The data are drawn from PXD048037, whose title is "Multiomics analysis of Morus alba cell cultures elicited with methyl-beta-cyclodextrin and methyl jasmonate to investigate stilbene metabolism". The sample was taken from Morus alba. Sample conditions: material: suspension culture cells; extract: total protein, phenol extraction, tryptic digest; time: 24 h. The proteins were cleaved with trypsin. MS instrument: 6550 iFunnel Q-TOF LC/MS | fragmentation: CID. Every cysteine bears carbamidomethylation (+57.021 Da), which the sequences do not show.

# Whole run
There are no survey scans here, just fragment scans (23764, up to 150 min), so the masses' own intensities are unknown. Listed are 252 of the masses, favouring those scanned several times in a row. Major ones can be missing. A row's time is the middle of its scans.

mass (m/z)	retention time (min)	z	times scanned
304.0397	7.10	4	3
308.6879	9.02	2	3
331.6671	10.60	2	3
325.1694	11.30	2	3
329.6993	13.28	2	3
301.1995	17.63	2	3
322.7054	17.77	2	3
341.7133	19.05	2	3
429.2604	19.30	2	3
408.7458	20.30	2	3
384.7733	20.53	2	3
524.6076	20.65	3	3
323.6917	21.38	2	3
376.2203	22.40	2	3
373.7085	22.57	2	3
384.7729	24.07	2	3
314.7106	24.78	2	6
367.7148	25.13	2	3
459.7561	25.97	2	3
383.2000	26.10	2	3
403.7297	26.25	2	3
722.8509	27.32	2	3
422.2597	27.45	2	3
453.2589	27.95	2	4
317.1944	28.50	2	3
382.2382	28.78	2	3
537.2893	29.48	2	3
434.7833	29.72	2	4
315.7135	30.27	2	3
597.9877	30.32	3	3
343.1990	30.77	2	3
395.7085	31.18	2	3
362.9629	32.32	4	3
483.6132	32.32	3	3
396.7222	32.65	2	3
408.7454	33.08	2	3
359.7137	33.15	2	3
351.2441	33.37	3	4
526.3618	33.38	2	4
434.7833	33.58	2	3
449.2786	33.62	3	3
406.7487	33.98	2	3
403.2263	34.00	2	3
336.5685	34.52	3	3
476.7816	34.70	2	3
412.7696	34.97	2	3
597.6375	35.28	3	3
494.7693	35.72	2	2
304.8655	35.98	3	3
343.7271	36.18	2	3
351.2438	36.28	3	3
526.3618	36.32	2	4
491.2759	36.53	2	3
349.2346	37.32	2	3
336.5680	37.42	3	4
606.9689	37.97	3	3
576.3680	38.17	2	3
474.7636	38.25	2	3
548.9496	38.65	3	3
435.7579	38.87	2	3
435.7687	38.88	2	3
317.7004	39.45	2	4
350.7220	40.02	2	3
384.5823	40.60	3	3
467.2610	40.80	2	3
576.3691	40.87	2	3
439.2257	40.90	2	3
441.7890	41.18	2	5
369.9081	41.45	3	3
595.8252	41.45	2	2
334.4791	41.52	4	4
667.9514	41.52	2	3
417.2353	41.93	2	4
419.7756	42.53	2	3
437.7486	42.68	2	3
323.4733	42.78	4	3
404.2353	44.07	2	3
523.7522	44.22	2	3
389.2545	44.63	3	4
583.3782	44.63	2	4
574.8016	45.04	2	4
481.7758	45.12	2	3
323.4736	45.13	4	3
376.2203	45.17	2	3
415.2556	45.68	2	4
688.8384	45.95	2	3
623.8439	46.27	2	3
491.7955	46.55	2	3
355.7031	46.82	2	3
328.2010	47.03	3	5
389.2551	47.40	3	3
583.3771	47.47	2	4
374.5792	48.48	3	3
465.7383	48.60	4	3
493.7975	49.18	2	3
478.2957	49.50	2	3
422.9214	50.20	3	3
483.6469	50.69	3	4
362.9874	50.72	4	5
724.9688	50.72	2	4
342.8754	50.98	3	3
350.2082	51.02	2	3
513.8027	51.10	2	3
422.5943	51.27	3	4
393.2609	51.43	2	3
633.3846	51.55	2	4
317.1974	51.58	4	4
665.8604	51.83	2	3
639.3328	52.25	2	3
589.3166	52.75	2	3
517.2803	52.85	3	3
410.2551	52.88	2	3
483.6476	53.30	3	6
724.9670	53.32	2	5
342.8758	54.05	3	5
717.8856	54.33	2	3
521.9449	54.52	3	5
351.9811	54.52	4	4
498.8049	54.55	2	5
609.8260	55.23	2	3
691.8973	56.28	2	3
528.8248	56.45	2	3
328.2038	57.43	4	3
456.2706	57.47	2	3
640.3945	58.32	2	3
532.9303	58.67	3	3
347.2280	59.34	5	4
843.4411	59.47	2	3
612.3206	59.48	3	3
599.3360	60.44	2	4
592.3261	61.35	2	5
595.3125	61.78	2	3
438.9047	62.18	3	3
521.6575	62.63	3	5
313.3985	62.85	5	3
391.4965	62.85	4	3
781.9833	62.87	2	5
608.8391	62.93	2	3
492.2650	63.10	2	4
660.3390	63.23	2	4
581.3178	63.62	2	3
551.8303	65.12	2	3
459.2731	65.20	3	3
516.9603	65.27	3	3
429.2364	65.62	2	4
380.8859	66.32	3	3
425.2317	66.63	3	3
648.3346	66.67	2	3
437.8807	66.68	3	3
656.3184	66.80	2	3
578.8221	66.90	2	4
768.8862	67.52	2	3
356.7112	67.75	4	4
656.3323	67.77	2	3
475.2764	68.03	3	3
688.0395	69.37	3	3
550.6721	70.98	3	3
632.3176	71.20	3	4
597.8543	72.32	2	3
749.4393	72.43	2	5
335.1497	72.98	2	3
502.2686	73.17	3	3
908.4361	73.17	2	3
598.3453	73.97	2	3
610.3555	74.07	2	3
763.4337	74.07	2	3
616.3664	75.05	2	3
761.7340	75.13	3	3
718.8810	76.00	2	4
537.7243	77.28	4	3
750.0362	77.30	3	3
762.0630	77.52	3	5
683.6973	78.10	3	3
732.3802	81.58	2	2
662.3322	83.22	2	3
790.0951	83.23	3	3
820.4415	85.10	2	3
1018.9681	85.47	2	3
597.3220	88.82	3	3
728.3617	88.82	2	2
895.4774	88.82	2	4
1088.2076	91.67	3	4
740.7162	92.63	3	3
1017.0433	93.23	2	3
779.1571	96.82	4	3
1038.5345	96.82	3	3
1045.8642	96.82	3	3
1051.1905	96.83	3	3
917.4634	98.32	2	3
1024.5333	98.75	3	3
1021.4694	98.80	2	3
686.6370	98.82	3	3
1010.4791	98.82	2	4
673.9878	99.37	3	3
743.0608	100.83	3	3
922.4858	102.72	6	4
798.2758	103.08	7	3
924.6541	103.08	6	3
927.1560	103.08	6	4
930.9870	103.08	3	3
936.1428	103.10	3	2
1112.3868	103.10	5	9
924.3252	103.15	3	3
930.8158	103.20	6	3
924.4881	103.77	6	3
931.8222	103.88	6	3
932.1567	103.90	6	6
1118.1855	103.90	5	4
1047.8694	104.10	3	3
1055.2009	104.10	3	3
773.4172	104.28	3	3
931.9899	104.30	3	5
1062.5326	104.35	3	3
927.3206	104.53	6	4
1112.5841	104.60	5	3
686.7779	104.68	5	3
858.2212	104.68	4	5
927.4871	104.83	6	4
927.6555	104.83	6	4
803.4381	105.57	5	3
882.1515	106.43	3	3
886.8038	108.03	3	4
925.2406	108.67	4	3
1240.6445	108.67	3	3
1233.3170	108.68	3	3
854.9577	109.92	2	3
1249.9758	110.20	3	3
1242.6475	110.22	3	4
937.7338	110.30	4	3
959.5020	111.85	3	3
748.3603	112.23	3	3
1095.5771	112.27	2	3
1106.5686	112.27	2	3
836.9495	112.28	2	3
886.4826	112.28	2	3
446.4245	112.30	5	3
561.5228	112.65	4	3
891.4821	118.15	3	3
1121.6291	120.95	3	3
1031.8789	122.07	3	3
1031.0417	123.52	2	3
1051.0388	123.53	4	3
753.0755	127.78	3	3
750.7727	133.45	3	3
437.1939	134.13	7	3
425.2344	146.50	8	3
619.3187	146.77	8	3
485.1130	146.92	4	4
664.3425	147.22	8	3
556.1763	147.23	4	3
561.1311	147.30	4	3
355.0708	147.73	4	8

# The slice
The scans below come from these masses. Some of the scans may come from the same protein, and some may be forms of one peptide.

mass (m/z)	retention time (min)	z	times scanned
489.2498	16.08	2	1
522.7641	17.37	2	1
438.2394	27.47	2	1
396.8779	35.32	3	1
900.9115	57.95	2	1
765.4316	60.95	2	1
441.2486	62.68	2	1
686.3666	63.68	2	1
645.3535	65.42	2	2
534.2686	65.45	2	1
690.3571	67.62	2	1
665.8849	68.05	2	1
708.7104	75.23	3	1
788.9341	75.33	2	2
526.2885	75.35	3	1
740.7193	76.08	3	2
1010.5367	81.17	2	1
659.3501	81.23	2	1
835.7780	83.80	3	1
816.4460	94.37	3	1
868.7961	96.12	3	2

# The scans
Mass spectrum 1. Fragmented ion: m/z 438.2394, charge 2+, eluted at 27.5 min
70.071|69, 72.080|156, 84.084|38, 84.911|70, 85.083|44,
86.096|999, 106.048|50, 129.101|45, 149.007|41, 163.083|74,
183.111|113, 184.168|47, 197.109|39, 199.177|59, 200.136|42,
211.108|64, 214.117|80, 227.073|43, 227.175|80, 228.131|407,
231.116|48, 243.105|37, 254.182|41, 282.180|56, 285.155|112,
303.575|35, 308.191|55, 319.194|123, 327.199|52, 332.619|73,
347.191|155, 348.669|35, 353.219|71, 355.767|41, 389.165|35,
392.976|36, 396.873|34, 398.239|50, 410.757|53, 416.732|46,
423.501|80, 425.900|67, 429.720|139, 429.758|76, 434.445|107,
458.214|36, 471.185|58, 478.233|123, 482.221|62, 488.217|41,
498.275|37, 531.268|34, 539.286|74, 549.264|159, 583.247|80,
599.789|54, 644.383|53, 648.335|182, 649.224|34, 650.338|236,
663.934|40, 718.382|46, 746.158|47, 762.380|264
Explained peaks:
  347.191 y3
  478.233 y4
  549.264 y5
  648.335 y6
  762.380 y7
  228.131 b2
  327.199 b3
  398.239 b4
  129.101 y1-H2O
  531.268 y5-H2O
  211.108 b2-NH3
  200.136 a2
  429.720 parent-NH3(2+)
  214.117 int NV
  285.155 int NVA
  72.080 imm(V)
  86.096 imm(L/I)
Peptide matches:
1. INVAMAEK, probability 0.98

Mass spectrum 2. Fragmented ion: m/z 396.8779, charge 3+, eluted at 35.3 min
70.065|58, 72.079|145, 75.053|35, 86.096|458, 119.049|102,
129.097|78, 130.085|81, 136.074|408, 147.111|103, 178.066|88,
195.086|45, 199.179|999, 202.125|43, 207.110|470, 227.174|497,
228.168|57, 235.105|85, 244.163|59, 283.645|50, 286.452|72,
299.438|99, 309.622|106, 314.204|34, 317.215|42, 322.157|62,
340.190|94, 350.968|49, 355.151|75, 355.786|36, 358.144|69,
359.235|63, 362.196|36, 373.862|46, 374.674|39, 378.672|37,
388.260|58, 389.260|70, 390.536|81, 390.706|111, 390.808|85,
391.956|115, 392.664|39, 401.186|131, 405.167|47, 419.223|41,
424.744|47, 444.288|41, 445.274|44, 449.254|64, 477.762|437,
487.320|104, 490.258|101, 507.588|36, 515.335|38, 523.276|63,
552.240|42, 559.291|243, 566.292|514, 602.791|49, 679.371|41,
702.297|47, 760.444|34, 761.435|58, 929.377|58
Explained peaks:
  147.111 y1
  317.215 y3
  388.260 y4
  487.320 y5
  244.163 y5(2+)
  760.444 y7
  449.254 y8(2+)
  477.762 y9(2+)
  559.291 y10(2+)
  235.105 b2
  702.297 b6
  401.186 b7(2+)
  130.085 y1-NH3
  207.110 a2
  72.079 imm(V)
  86.096 imm(L/I)
  136.074 imm(Y)
Peptide matches:
1. AYGHCLVAGIK, probability 0.99

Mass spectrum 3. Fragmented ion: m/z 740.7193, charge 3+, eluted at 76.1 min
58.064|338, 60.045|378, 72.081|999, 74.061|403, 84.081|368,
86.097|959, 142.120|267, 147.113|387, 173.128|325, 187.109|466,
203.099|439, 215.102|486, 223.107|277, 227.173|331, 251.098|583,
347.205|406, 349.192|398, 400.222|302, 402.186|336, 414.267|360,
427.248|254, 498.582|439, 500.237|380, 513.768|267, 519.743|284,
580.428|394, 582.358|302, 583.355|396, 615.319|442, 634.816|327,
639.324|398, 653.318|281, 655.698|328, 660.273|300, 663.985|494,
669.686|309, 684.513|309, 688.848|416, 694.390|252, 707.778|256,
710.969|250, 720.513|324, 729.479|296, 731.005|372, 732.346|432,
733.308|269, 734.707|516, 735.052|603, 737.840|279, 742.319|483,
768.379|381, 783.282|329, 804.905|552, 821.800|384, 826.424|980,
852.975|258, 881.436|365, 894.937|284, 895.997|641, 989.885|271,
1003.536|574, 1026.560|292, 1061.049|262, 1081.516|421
Explained peaks: -
Peptide matches: no reliable match

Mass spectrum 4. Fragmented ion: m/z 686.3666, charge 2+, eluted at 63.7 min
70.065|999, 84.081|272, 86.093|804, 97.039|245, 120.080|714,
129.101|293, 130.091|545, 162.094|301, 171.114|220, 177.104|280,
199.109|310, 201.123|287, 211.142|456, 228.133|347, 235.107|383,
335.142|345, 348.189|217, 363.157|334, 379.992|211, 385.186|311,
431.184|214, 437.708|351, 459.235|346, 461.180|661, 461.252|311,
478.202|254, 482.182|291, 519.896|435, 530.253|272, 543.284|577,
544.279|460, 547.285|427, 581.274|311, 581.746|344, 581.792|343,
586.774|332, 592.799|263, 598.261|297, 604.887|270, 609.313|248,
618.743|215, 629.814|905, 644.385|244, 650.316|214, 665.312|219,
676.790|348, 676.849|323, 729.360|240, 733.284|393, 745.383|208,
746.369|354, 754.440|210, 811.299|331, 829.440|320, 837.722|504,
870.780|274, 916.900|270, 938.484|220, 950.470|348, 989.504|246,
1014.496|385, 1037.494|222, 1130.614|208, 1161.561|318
Explained peaks:
  543.284 y6
  729.360 y7
  1014.496 y10
  1161.561 y11
  581.274 y11(2+)
  629.814 y12(2+)
  211.142 b2
  544.279 b5
  829.440 b7
  129.101 y1-H2O
  201.123 y2-NH3
  70.065 imm(P)
  84.081 imm(K-NH3)
  86.093 imm(L/I)
  120.080 imm(F)
Peptide matches:
1. IPFGEVWGGNPAK, probability 0.90

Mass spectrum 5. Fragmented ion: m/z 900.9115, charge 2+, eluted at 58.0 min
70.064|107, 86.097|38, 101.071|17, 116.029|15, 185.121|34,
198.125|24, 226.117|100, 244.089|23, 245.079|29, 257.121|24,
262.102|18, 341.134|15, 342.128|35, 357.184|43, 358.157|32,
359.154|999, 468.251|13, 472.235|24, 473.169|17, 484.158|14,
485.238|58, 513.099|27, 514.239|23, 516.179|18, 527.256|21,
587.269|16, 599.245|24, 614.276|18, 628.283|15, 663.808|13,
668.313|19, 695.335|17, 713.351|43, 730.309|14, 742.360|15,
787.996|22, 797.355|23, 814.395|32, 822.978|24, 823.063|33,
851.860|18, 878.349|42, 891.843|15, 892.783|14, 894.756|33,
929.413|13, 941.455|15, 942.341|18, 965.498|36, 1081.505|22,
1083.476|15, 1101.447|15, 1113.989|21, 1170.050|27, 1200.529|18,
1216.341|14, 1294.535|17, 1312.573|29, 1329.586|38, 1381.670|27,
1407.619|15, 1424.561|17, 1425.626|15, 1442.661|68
Explained peaks:
  262.102 y2
  359.154 y3
  472.235 y4
  357.184 b3
  485.238 b4
  614.276 b5
  713.351 b6
  814.395 b7
  929.413 b8
  1200.529 b11
  1329.586 b12
  1442.661 b13
  244.089 y2-H2O
  245.079 y2-NH3
  342.128 y3-NH3
  695.335 b6-H2O
  797.355 b7-NH3
  1083.476 b10-H2O
  1312.573 b12-NH3
  1425.626 b13-NH3
  198.125 int PQ-CO
  226.117 int PQ
  70.064 imm(P)
  86.097 imm(L/I)
  101.071 imm(Q)
Peptide matches:
1. DLQQEVTDGDVEIPQD, probability 0.99

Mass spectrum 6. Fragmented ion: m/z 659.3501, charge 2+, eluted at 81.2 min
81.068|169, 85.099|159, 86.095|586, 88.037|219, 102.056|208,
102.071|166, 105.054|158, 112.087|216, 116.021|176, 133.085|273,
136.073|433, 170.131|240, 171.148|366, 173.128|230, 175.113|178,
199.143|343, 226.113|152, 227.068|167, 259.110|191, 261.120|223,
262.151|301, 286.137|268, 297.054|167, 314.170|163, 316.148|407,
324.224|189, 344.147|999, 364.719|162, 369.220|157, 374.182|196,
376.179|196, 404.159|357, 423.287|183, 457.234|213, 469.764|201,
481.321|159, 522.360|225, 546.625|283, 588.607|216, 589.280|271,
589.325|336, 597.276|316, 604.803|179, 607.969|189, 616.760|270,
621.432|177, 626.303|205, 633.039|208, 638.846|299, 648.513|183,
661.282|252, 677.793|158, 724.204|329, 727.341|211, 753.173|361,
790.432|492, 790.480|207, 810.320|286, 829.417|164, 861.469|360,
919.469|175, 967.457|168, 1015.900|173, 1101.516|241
Explained peaks:
  376.179 y3
  790.432 y7
  861.469 y8
  344.147 b3
  457.234 b4
  829.417 b8
  597.276 b6-H2O
  316.148 a3
  86.095 imm(L/I)
Peptide matches:
1. [+27.9949]-SDLIASLTLNDK, probability 0.30
2. S[+27.9949]DLIASLTLNDK, probability 0.05
3. anything else, probability 0.65
Positional isomers that this scan does not fully resolve.

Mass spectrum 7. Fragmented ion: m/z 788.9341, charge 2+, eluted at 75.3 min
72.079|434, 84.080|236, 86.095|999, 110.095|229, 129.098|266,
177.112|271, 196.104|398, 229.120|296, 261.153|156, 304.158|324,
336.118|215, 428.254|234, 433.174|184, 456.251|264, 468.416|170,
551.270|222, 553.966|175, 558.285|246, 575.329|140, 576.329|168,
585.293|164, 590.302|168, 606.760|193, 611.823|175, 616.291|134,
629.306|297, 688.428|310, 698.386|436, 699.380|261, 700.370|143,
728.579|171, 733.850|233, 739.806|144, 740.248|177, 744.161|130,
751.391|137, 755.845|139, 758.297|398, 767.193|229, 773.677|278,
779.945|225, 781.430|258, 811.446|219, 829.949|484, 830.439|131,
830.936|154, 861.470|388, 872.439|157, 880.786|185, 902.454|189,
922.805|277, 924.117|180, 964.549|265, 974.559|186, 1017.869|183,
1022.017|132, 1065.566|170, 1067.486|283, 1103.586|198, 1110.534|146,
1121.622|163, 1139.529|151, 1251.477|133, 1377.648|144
Explained peaks: -
Peptide matches: unassigned

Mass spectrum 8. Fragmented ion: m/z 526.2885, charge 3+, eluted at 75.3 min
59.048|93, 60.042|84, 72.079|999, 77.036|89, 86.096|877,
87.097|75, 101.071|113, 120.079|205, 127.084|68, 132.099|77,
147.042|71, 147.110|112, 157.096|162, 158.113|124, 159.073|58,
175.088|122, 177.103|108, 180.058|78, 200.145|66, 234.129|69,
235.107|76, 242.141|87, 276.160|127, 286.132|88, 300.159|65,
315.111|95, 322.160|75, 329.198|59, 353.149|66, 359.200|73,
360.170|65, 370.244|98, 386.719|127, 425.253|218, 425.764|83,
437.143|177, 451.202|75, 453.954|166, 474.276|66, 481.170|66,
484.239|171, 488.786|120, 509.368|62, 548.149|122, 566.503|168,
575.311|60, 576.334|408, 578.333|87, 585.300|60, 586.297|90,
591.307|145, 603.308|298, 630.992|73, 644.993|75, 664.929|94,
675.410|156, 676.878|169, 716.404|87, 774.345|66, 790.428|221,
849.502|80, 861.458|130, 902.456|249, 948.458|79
Explained peaks:
  147.110 y1
  576.334 y5
  675.410 y6
  790.428 y7
  861.458 y8
  157.096 b1
  603.308 b5
  716.404 b6
  902.456 b8
  370.244 y3-H2O
  329.198 y6-H2O(2+)
  386.719 y7-H2O(2+)
  585.300 b5-H2O
  586.297 b5-NH3
  575.311 a5
  72.079 imm(V)
  86.096 imm(L/I)
  101.071 imm(Q)
  120.079 imm(F)
Peptide matches:
1. [+27.9949]-KGELFLADVSTQLK, probability 0.85
2. anything else, probability 0.15

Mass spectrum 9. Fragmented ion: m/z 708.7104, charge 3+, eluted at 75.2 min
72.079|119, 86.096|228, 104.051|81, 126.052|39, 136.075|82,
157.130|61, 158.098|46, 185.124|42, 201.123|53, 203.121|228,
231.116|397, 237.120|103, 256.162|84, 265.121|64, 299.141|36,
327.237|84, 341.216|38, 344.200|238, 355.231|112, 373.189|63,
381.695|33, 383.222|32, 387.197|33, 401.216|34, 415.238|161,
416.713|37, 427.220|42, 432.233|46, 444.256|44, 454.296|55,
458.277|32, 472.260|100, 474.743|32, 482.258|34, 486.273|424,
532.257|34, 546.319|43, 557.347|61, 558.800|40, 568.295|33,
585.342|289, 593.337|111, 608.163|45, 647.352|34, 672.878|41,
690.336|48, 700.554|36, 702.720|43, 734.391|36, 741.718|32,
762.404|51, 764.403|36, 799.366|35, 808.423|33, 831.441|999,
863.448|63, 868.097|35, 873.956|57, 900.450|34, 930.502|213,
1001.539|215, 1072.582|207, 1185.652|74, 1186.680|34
Explained peaks:
  546.319 y5
  762.404 y7
  863.448 y8
  432.233 y8(2+)
  873.956 y16(2+)
  930.502 y17(2+)
  265.121 b2
  373.189 y7-NH3(2+)
  237.120 a2
  72.079 imm(V)
  86.096 imm(L/I)
  136.075 imm(Y)
Peptide matches:
1. YTLDVDLKDVVTTDALQSK, probability 0.90

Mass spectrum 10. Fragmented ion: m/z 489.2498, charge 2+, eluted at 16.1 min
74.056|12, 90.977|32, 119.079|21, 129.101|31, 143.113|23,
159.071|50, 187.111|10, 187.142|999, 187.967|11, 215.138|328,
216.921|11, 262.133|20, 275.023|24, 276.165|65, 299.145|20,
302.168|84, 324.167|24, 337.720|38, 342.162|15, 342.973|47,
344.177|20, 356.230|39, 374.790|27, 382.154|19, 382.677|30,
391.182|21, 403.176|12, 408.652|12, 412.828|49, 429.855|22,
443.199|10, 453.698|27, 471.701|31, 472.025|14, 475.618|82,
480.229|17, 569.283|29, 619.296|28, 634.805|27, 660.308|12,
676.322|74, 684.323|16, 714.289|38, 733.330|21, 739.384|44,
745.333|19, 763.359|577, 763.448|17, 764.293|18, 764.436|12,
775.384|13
Explained peaks:
  276.165 y2
  619.296 y5
  676.322 y6
  763.359 y7
  215.138 b2
  302.168 b3
  745.333 y7-H2O
  569.283 b6-H2O
  684.323 b7-H2O
  187.142 a2
Peptide matches:
1. TISGEVDTR, probability 0.90

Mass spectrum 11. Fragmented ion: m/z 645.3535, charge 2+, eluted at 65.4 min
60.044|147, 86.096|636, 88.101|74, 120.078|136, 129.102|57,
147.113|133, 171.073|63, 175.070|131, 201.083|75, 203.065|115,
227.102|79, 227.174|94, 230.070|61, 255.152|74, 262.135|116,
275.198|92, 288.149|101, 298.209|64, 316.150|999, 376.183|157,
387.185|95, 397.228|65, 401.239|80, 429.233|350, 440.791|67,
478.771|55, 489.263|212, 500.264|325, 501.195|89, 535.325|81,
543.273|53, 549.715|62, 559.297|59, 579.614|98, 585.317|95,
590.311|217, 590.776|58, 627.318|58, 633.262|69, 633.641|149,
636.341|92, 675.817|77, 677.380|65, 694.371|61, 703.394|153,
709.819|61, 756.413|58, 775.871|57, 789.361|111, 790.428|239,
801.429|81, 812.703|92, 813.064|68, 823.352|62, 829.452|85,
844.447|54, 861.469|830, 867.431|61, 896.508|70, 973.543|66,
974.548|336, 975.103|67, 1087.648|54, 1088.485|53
Explained peaks:
  147.113 y1
  262.135 y2
  376.183 y3
  489.263 y4
  590.311 y5
  703.394 y6
  790.428 y7
  861.469 y8
  974.548 y9
  1087.648 y10
  203.065 b2
  316.150 b3
  429.233 b4
  500.264 b5
  801.429 b8
  129.102 y1-H2O
  844.447 y8-NH3
  478.771 y9-H2O(2+)
  535.325 y10-H2O(2+)
  896.508 b9-H2O
  60.044 a1
  175.070 a2
  401.239 a4
  636.341 parent-H2O(2+)
  227.174 int LI
  298.209 int LIA
  86.096 imm(L/I)
Peptide matches:
1. SDLIASLTLNDK, probability 0.99

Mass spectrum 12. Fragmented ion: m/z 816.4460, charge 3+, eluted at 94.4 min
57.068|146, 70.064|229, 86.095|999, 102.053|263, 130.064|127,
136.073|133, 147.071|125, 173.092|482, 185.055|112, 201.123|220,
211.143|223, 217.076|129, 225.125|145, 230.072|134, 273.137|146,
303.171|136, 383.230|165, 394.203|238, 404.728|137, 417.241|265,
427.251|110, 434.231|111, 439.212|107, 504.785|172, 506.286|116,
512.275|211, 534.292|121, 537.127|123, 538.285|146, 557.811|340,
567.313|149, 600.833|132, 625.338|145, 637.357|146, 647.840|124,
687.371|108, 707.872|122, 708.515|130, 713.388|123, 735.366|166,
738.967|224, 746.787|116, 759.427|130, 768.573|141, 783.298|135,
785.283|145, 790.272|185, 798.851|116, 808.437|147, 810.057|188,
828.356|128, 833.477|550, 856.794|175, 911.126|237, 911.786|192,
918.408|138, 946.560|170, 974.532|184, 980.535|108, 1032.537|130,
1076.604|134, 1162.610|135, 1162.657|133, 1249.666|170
Explained peaks:
  439.212 y3
  538.285 y4
  637.357 y5
  833.477 y7
  417.241 y7(2+)
  946.560 y8
  1249.666 y11
  625.338 y11(2+)
  173.092 b2
  383.230 b4
  980.535 b10-H2O
  687.371 int PVVVEY
  70.064 imm(P)
  86.095 imm(L/I)
  136.073 imm(Y)
Peptide matches:
1. ATPLSNTVTISLSSELPVVVEYK, probability 0.90

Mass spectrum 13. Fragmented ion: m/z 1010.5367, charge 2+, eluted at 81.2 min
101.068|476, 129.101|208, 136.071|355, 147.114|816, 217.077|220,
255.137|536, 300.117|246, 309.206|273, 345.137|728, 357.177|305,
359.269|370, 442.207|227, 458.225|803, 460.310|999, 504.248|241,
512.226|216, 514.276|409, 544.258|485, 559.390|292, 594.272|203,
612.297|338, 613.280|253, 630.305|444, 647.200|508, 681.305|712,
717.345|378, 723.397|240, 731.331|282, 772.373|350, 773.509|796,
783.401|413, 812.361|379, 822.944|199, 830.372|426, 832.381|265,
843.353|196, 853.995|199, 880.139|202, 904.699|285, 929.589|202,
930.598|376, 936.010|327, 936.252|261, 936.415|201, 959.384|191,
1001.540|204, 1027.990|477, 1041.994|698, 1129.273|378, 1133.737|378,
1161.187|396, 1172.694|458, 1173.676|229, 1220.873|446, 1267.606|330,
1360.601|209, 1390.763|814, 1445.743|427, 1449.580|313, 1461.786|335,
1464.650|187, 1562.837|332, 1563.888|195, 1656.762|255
Explained peaks:
  147.114 y1
  359.269 y3
  460.310 y4
  559.390 y5
  773.509 y7
  929.589 y9
  1172.694 y11
  1390.763 y13
  1461.786 y14
  1562.837 y15
  345.137 b3
  458.225 b4
  630.305 b6
  717.345 b7
  129.101 y1-H2O
  612.297 b6-H2O
  613.280 b6-NH3
  830.372 b8-H2O
  1001.540 parent-H2O(2+)
  357.177 int DQI
Peptide matches:
1. TDQITASMENGVLTVTVLK, probability 0.99

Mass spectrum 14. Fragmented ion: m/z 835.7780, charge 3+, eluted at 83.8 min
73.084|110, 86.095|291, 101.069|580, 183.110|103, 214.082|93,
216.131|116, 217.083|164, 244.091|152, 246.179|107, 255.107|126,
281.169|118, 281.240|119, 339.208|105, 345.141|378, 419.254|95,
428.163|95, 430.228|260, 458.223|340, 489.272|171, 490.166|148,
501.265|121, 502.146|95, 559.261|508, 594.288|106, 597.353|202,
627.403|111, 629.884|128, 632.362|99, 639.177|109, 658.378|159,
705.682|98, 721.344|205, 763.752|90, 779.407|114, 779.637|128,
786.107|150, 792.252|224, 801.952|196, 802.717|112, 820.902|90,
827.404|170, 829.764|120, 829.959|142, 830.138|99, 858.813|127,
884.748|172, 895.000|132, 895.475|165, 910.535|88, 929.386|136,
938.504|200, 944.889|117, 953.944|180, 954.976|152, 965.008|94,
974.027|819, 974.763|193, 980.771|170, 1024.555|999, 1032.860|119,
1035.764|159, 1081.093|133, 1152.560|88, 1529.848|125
Against scan 13, the neutral mass is about 485.25 Da heavier. Recurring here: that scan's b3 and b4. Shifted by that mass: scan 13's y1 to 632.362 (y5 here).
Explained peaks:
  246.179 y2
  632.362 y5
  629.884 y11(2+)
  895.000 y16(2+)
  938.504 y17(2+)
  974.027 y18(2+)
  1024.555 y19(2+)
  1081.093 y20(2+)
  763.752 y21(3+)
  217.083 b2
  345.141 b3
  458.223 b4
  559.261 b5
  965.008 y18-H2O(2+)
  430.228 a4
  829.764 parent-H2O(3+)
  86.095 imm(L/I)
Peptide matches:
1. TDQITASMENGVLTVTVLKEEVK, probability 0.90

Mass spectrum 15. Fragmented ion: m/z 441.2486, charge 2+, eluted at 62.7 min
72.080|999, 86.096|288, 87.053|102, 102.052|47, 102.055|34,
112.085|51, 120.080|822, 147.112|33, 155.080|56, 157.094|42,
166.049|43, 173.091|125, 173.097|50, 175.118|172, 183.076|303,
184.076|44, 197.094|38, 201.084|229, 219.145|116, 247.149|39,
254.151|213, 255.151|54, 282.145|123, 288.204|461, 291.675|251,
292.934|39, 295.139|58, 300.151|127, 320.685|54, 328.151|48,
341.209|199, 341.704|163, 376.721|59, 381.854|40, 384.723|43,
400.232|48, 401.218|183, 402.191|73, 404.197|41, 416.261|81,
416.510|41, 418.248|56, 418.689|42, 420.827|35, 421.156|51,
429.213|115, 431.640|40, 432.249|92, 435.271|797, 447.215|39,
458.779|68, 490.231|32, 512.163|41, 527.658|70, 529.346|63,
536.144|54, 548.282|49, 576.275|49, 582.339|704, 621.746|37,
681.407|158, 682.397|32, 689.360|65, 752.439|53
Explained peaks:
  175.118 y1
  288.204 y2
  435.271 y3
  582.339 y4
  291.675 y4(2+)
  681.407 y5
  341.209 y5(2+)
  752.439 y6
  376.721 y6(2+)
  201.084 b2
  300.151 b3
  447.215 b4
  418.248 y3-NH3
  183.076 b2-H2O
  282.145 b3-H2O
  429.213 b4-H2O
  576.275 b5-H2O
  689.360 b6-H2O
  102.055 a1
  173.091 a2
  432.249 parent-H2O(2+)
  72.080 imm(V)
  86.096 imm(L/I)
  112.085 imm(R-NH3)
  120.080 imm(F)
Peptide matches:
1. EAVFFLR, probability 0.99

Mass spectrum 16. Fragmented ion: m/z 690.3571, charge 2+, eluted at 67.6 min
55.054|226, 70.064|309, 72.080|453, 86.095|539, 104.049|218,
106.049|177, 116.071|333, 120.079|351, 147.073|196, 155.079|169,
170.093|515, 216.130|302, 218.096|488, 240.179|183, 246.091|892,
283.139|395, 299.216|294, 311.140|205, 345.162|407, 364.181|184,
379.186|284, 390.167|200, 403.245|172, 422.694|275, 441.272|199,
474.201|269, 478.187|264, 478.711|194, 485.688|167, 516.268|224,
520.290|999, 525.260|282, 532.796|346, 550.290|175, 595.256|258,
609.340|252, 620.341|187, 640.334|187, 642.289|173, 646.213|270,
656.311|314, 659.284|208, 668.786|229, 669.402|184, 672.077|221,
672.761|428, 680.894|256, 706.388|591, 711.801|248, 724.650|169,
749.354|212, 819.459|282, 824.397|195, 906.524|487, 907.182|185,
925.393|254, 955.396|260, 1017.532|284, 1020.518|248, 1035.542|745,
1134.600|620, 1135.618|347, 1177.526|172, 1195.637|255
Explained peaks:
  520.290 y4
  706.388 y6
  819.459 y7
  1035.542 y9
  1134.600 y10
  246.091 b2
  345.162 b3
  474.201 b4
  1017.532 y9-H2O
  656.311 b6-H2O
  218.096 a2
  70.064 imm(P)
  72.080 imm(V)
  86.095 imm(L/I)
  120.079 imm(F)
Peptide matches:
1. NMVESLSVPTFR, probability 0.99

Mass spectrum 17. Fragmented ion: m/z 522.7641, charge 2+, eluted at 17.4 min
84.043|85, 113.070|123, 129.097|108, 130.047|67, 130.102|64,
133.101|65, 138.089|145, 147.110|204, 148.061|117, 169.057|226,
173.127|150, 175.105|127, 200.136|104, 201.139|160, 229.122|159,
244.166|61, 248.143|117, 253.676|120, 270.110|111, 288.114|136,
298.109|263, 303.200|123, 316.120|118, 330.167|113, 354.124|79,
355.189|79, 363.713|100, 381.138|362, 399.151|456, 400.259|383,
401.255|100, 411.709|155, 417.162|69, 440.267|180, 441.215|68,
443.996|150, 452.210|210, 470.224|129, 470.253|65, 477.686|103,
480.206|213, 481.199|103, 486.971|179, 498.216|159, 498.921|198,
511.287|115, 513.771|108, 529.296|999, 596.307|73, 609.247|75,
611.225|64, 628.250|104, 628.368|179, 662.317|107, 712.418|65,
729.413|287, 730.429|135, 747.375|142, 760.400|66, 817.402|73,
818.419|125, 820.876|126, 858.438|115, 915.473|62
Explained peaks:
  147.110 y1
  303.200 y3
  400.259 y4
  529.296 y5
  628.368 y6
  729.413 y7
  915.473 y9
  417.162 b4
  511.287 y5-H2O
  298.109 b3-H2O
  399.151 b4-H2O
  498.216 b5-H2O
  288.114 a3
  330.167 int ETV
  84.043 imm(E-H2O)
Peptide matches:
1. EGETVEPGVK, probability 0.99

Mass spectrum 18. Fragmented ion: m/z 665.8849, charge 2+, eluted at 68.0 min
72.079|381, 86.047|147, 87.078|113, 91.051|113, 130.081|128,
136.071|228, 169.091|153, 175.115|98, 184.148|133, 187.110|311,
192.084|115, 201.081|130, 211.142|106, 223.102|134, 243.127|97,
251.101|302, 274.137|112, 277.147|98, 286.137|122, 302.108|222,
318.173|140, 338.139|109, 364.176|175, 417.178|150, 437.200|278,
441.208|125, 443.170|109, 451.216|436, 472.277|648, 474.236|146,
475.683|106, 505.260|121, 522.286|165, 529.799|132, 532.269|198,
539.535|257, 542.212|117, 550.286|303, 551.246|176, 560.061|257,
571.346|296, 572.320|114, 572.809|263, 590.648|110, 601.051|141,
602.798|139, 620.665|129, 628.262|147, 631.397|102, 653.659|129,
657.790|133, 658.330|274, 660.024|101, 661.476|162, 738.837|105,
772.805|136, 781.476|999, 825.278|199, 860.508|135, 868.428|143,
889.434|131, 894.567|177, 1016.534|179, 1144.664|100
Explained peaks:
  472.277 y4
  571.346 y5
  781.476 y7
  894.567 y8
  1144.664 y10
  187.110 b2
  274.137 b3
  437.200 b4
  550.286 b5
  451.216 int SSYL
  72.079 imm(V)
Peptide matches:
1. VSSYLPLVPVEK, probability 0.99

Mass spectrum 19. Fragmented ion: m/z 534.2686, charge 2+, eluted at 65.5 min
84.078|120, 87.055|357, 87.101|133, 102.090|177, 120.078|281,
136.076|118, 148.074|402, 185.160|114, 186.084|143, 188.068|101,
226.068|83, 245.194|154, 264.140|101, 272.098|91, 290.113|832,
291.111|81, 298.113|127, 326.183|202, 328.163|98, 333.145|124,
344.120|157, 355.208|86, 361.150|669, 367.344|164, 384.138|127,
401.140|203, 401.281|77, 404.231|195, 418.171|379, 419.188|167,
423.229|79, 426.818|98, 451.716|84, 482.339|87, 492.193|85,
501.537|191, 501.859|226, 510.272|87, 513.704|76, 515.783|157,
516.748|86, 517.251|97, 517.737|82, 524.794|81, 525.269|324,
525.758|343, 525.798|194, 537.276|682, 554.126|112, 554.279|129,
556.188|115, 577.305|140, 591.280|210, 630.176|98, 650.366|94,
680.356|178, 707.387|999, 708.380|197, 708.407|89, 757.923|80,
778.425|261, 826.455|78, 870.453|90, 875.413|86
Explained peaks:
  423.229 y3
  537.276 y4
  650.366 y5
  707.387 y6
  778.425 y7
  290.113 b2
  361.150 b3
  418.171 b4
  272.098 b2-H2O
  344.120 b3-NH3
  401.140 b4-NH3
  875.413 b8-H2O
  148.074 a1
  525.269 parent-H2O(2+)
  525.758 parent-NH3(2+)
  87.055 imm(N)
  120.078 imm(F)
Peptide matches:
1. [+27.9949]-FNAGLNFTR, probability 0.90

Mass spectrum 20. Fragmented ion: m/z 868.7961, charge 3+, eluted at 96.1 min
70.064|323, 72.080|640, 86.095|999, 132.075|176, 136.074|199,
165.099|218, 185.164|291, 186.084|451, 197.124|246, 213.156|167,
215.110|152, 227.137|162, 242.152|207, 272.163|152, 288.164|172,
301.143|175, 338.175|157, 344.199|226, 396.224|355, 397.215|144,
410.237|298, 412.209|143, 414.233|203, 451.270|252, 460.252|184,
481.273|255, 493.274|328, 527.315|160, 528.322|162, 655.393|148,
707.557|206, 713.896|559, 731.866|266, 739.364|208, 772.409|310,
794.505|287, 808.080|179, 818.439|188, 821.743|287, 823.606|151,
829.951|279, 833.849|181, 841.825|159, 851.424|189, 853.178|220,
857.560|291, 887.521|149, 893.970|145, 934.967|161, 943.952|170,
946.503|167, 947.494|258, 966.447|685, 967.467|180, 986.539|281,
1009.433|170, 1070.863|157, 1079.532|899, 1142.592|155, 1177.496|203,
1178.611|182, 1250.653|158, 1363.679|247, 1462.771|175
Explained peaks:
  451.270 y3
  851.424 y7
  966.447 y8
  1079.532 y9
  1178.611 y10
  1363.679 y12
  1462.771 y13
  731.866 y13(2+)
  829.951 y15(2+)
  893.970 y16(2+)
  414.233 b5
  527.315 b6
  818.439 b8
  946.503 b9
  772.409 y14-H2O(2+)
  396.224 b5-H2O
  410.237 int PVVN
  481.273 int PVVNA
  70.064 imm(P)
  72.080 imm(V)
  86.095 imm(L/I)
  136.074 imm(Y)
Peptide matches:
1. AAISALQYQPVVNAVIDGDDIIYR, probability 0.90

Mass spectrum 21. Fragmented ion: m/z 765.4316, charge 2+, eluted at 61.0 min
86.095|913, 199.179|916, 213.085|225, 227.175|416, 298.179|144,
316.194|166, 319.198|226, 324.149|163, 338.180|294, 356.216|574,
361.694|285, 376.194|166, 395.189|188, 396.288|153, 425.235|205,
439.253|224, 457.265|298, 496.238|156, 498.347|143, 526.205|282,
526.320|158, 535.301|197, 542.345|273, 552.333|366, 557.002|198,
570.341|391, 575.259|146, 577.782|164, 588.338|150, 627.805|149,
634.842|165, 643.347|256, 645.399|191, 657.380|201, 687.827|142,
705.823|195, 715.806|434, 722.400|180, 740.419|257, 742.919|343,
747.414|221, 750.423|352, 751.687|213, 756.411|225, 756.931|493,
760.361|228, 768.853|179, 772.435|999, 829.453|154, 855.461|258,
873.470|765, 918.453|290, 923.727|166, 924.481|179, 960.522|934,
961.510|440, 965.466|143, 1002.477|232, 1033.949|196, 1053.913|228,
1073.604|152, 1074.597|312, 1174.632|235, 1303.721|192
Explained peaks:
  376.194 y3
  588.338 y5
  772.435 y7
  873.470 y8
  960.522 y9
  1073.604 y10
  1174.632 y11
  227.175 b2
  356.216 b3
  457.265 b4
  570.341 b5
  657.380 b6
  855.461 y8-H2O
  643.347 y12-H2O(2+)
  439.253 b4-H2O
  552.333 b5-H2O
  740.419 b7-H2O
  199.179 a2
  756.411 parent-H2O(2+)
  756.931 parent-NH3(2+)
  86.095 imm(L/I)
Peptide matches:
1. LIETLSTPSVLSNR, probability 0.99

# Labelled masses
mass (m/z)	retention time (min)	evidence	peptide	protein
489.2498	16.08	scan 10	TISGEVDTR	Mitochondrial outer membrane protein porin of 36 kDa (W9R9M3)
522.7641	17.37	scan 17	EGETVEPGVK	dihydrolipoyllysine-residue succinyltransferase (W9R4B7)
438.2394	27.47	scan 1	INVAMAEK	RNA-binding protein EWS (W9SEA1)
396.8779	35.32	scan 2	AYGHCLVAGIK	60S ribosomal protein L27 (W9SC93)
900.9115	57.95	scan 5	DLQQEVTDGDVEIPQD	60S ribosomal protein L12 (W9R6G5)
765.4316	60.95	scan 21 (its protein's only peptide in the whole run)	LIETLSTPSVLSNR	WPP domain-containing protein (W9S572) (rests on one peptide)
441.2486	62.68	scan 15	EAVFFLR	dihydrolipoyllysine-residue succinyltransferase (W9R4B7)
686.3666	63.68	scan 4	IPFGEVWGGNPAK	Gamma carbonic anhydrase 1 (W9RQB8)
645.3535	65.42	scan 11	SDLIASLTLNDK	Mitochondrial outer membrane protein porin of 36 kDa (W9R9M3)
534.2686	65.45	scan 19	[+27.9949]-FNAGLNFTR	Mitochondrial outer membrane protein porin of 36 kDa (W9R9M3)
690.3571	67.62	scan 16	NMVESLSVPTFR	Dihydrolipoamide acetyltransferase component of pyruvate dehydrogenase complex (W9R816)
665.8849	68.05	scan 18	VSSYLPLVPVEK	Rubber elongation factor (C9E7B4)
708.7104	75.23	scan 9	YTLDVDLKDVVTTDALQSK	60S ribosomal protein L27 (W9SC93)
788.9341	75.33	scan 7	unlabelled	-
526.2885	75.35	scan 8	[+27.9949]-KGELFLADVSTQLK	Mitochondrial outer membrane protein porin of 36 kDa (W9R9M3)
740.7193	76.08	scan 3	unlabelled	-
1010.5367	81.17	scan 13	TDQITASMENGVLTVTVLK	SHSP domain-containing protein (W9QZV2)
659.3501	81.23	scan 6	[+27.9949]-SDLIASLTLNDK (only a guess)	Mitochondrial outer membrane protein porin of 36 kDa (W9R9M3), if the peptide is right
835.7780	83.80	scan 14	TDQITASMENGVLTVTVLKEEVK	SHSP domain-containing protein (W9QZV2)
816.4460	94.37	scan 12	ATPLSNTVTISLSSELPVVVEYK	DNA sliding clamp PCNA (W9RPL7)
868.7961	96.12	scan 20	AAISALQYQPVVNAVIDGDDIIYR	dihydrolipoyllysine-residue succinyltransferase (W9R4B7)

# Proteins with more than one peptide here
- Scans 2 and 9: 2 peptides of 60S ribosomal protein L27 (L484_017735, W9SC93, Morus notabilis). These scans cover residues 37-47 and 85-103 of its 135 residues.
- Scans 8, 10, 11 and 19: 4 peptides of Mitochondrial outer membrane protein porin of 36 kDa (L484_021090, W9R9M3, Morus notabilis). These scans cover residues 48-61, 158-178 and 252-260 of its 276 residues. Scan 6 may belong here too.
- Scans 13 and 14: 2 peptides of SHSP domain-containing protein (L484_006032, W9QZV2, Morus notabilis). These scans cover residues 115-137 of its 148 residues.
- Scans 15, 17 and 20: 3 peptides of dihydrolipoyllysine-residue succinyltransferase (L484_011938, W9R4B7, Morus notabilis). These scans cover residues 117-126, 260-283 and 402-408 of its 424 residues.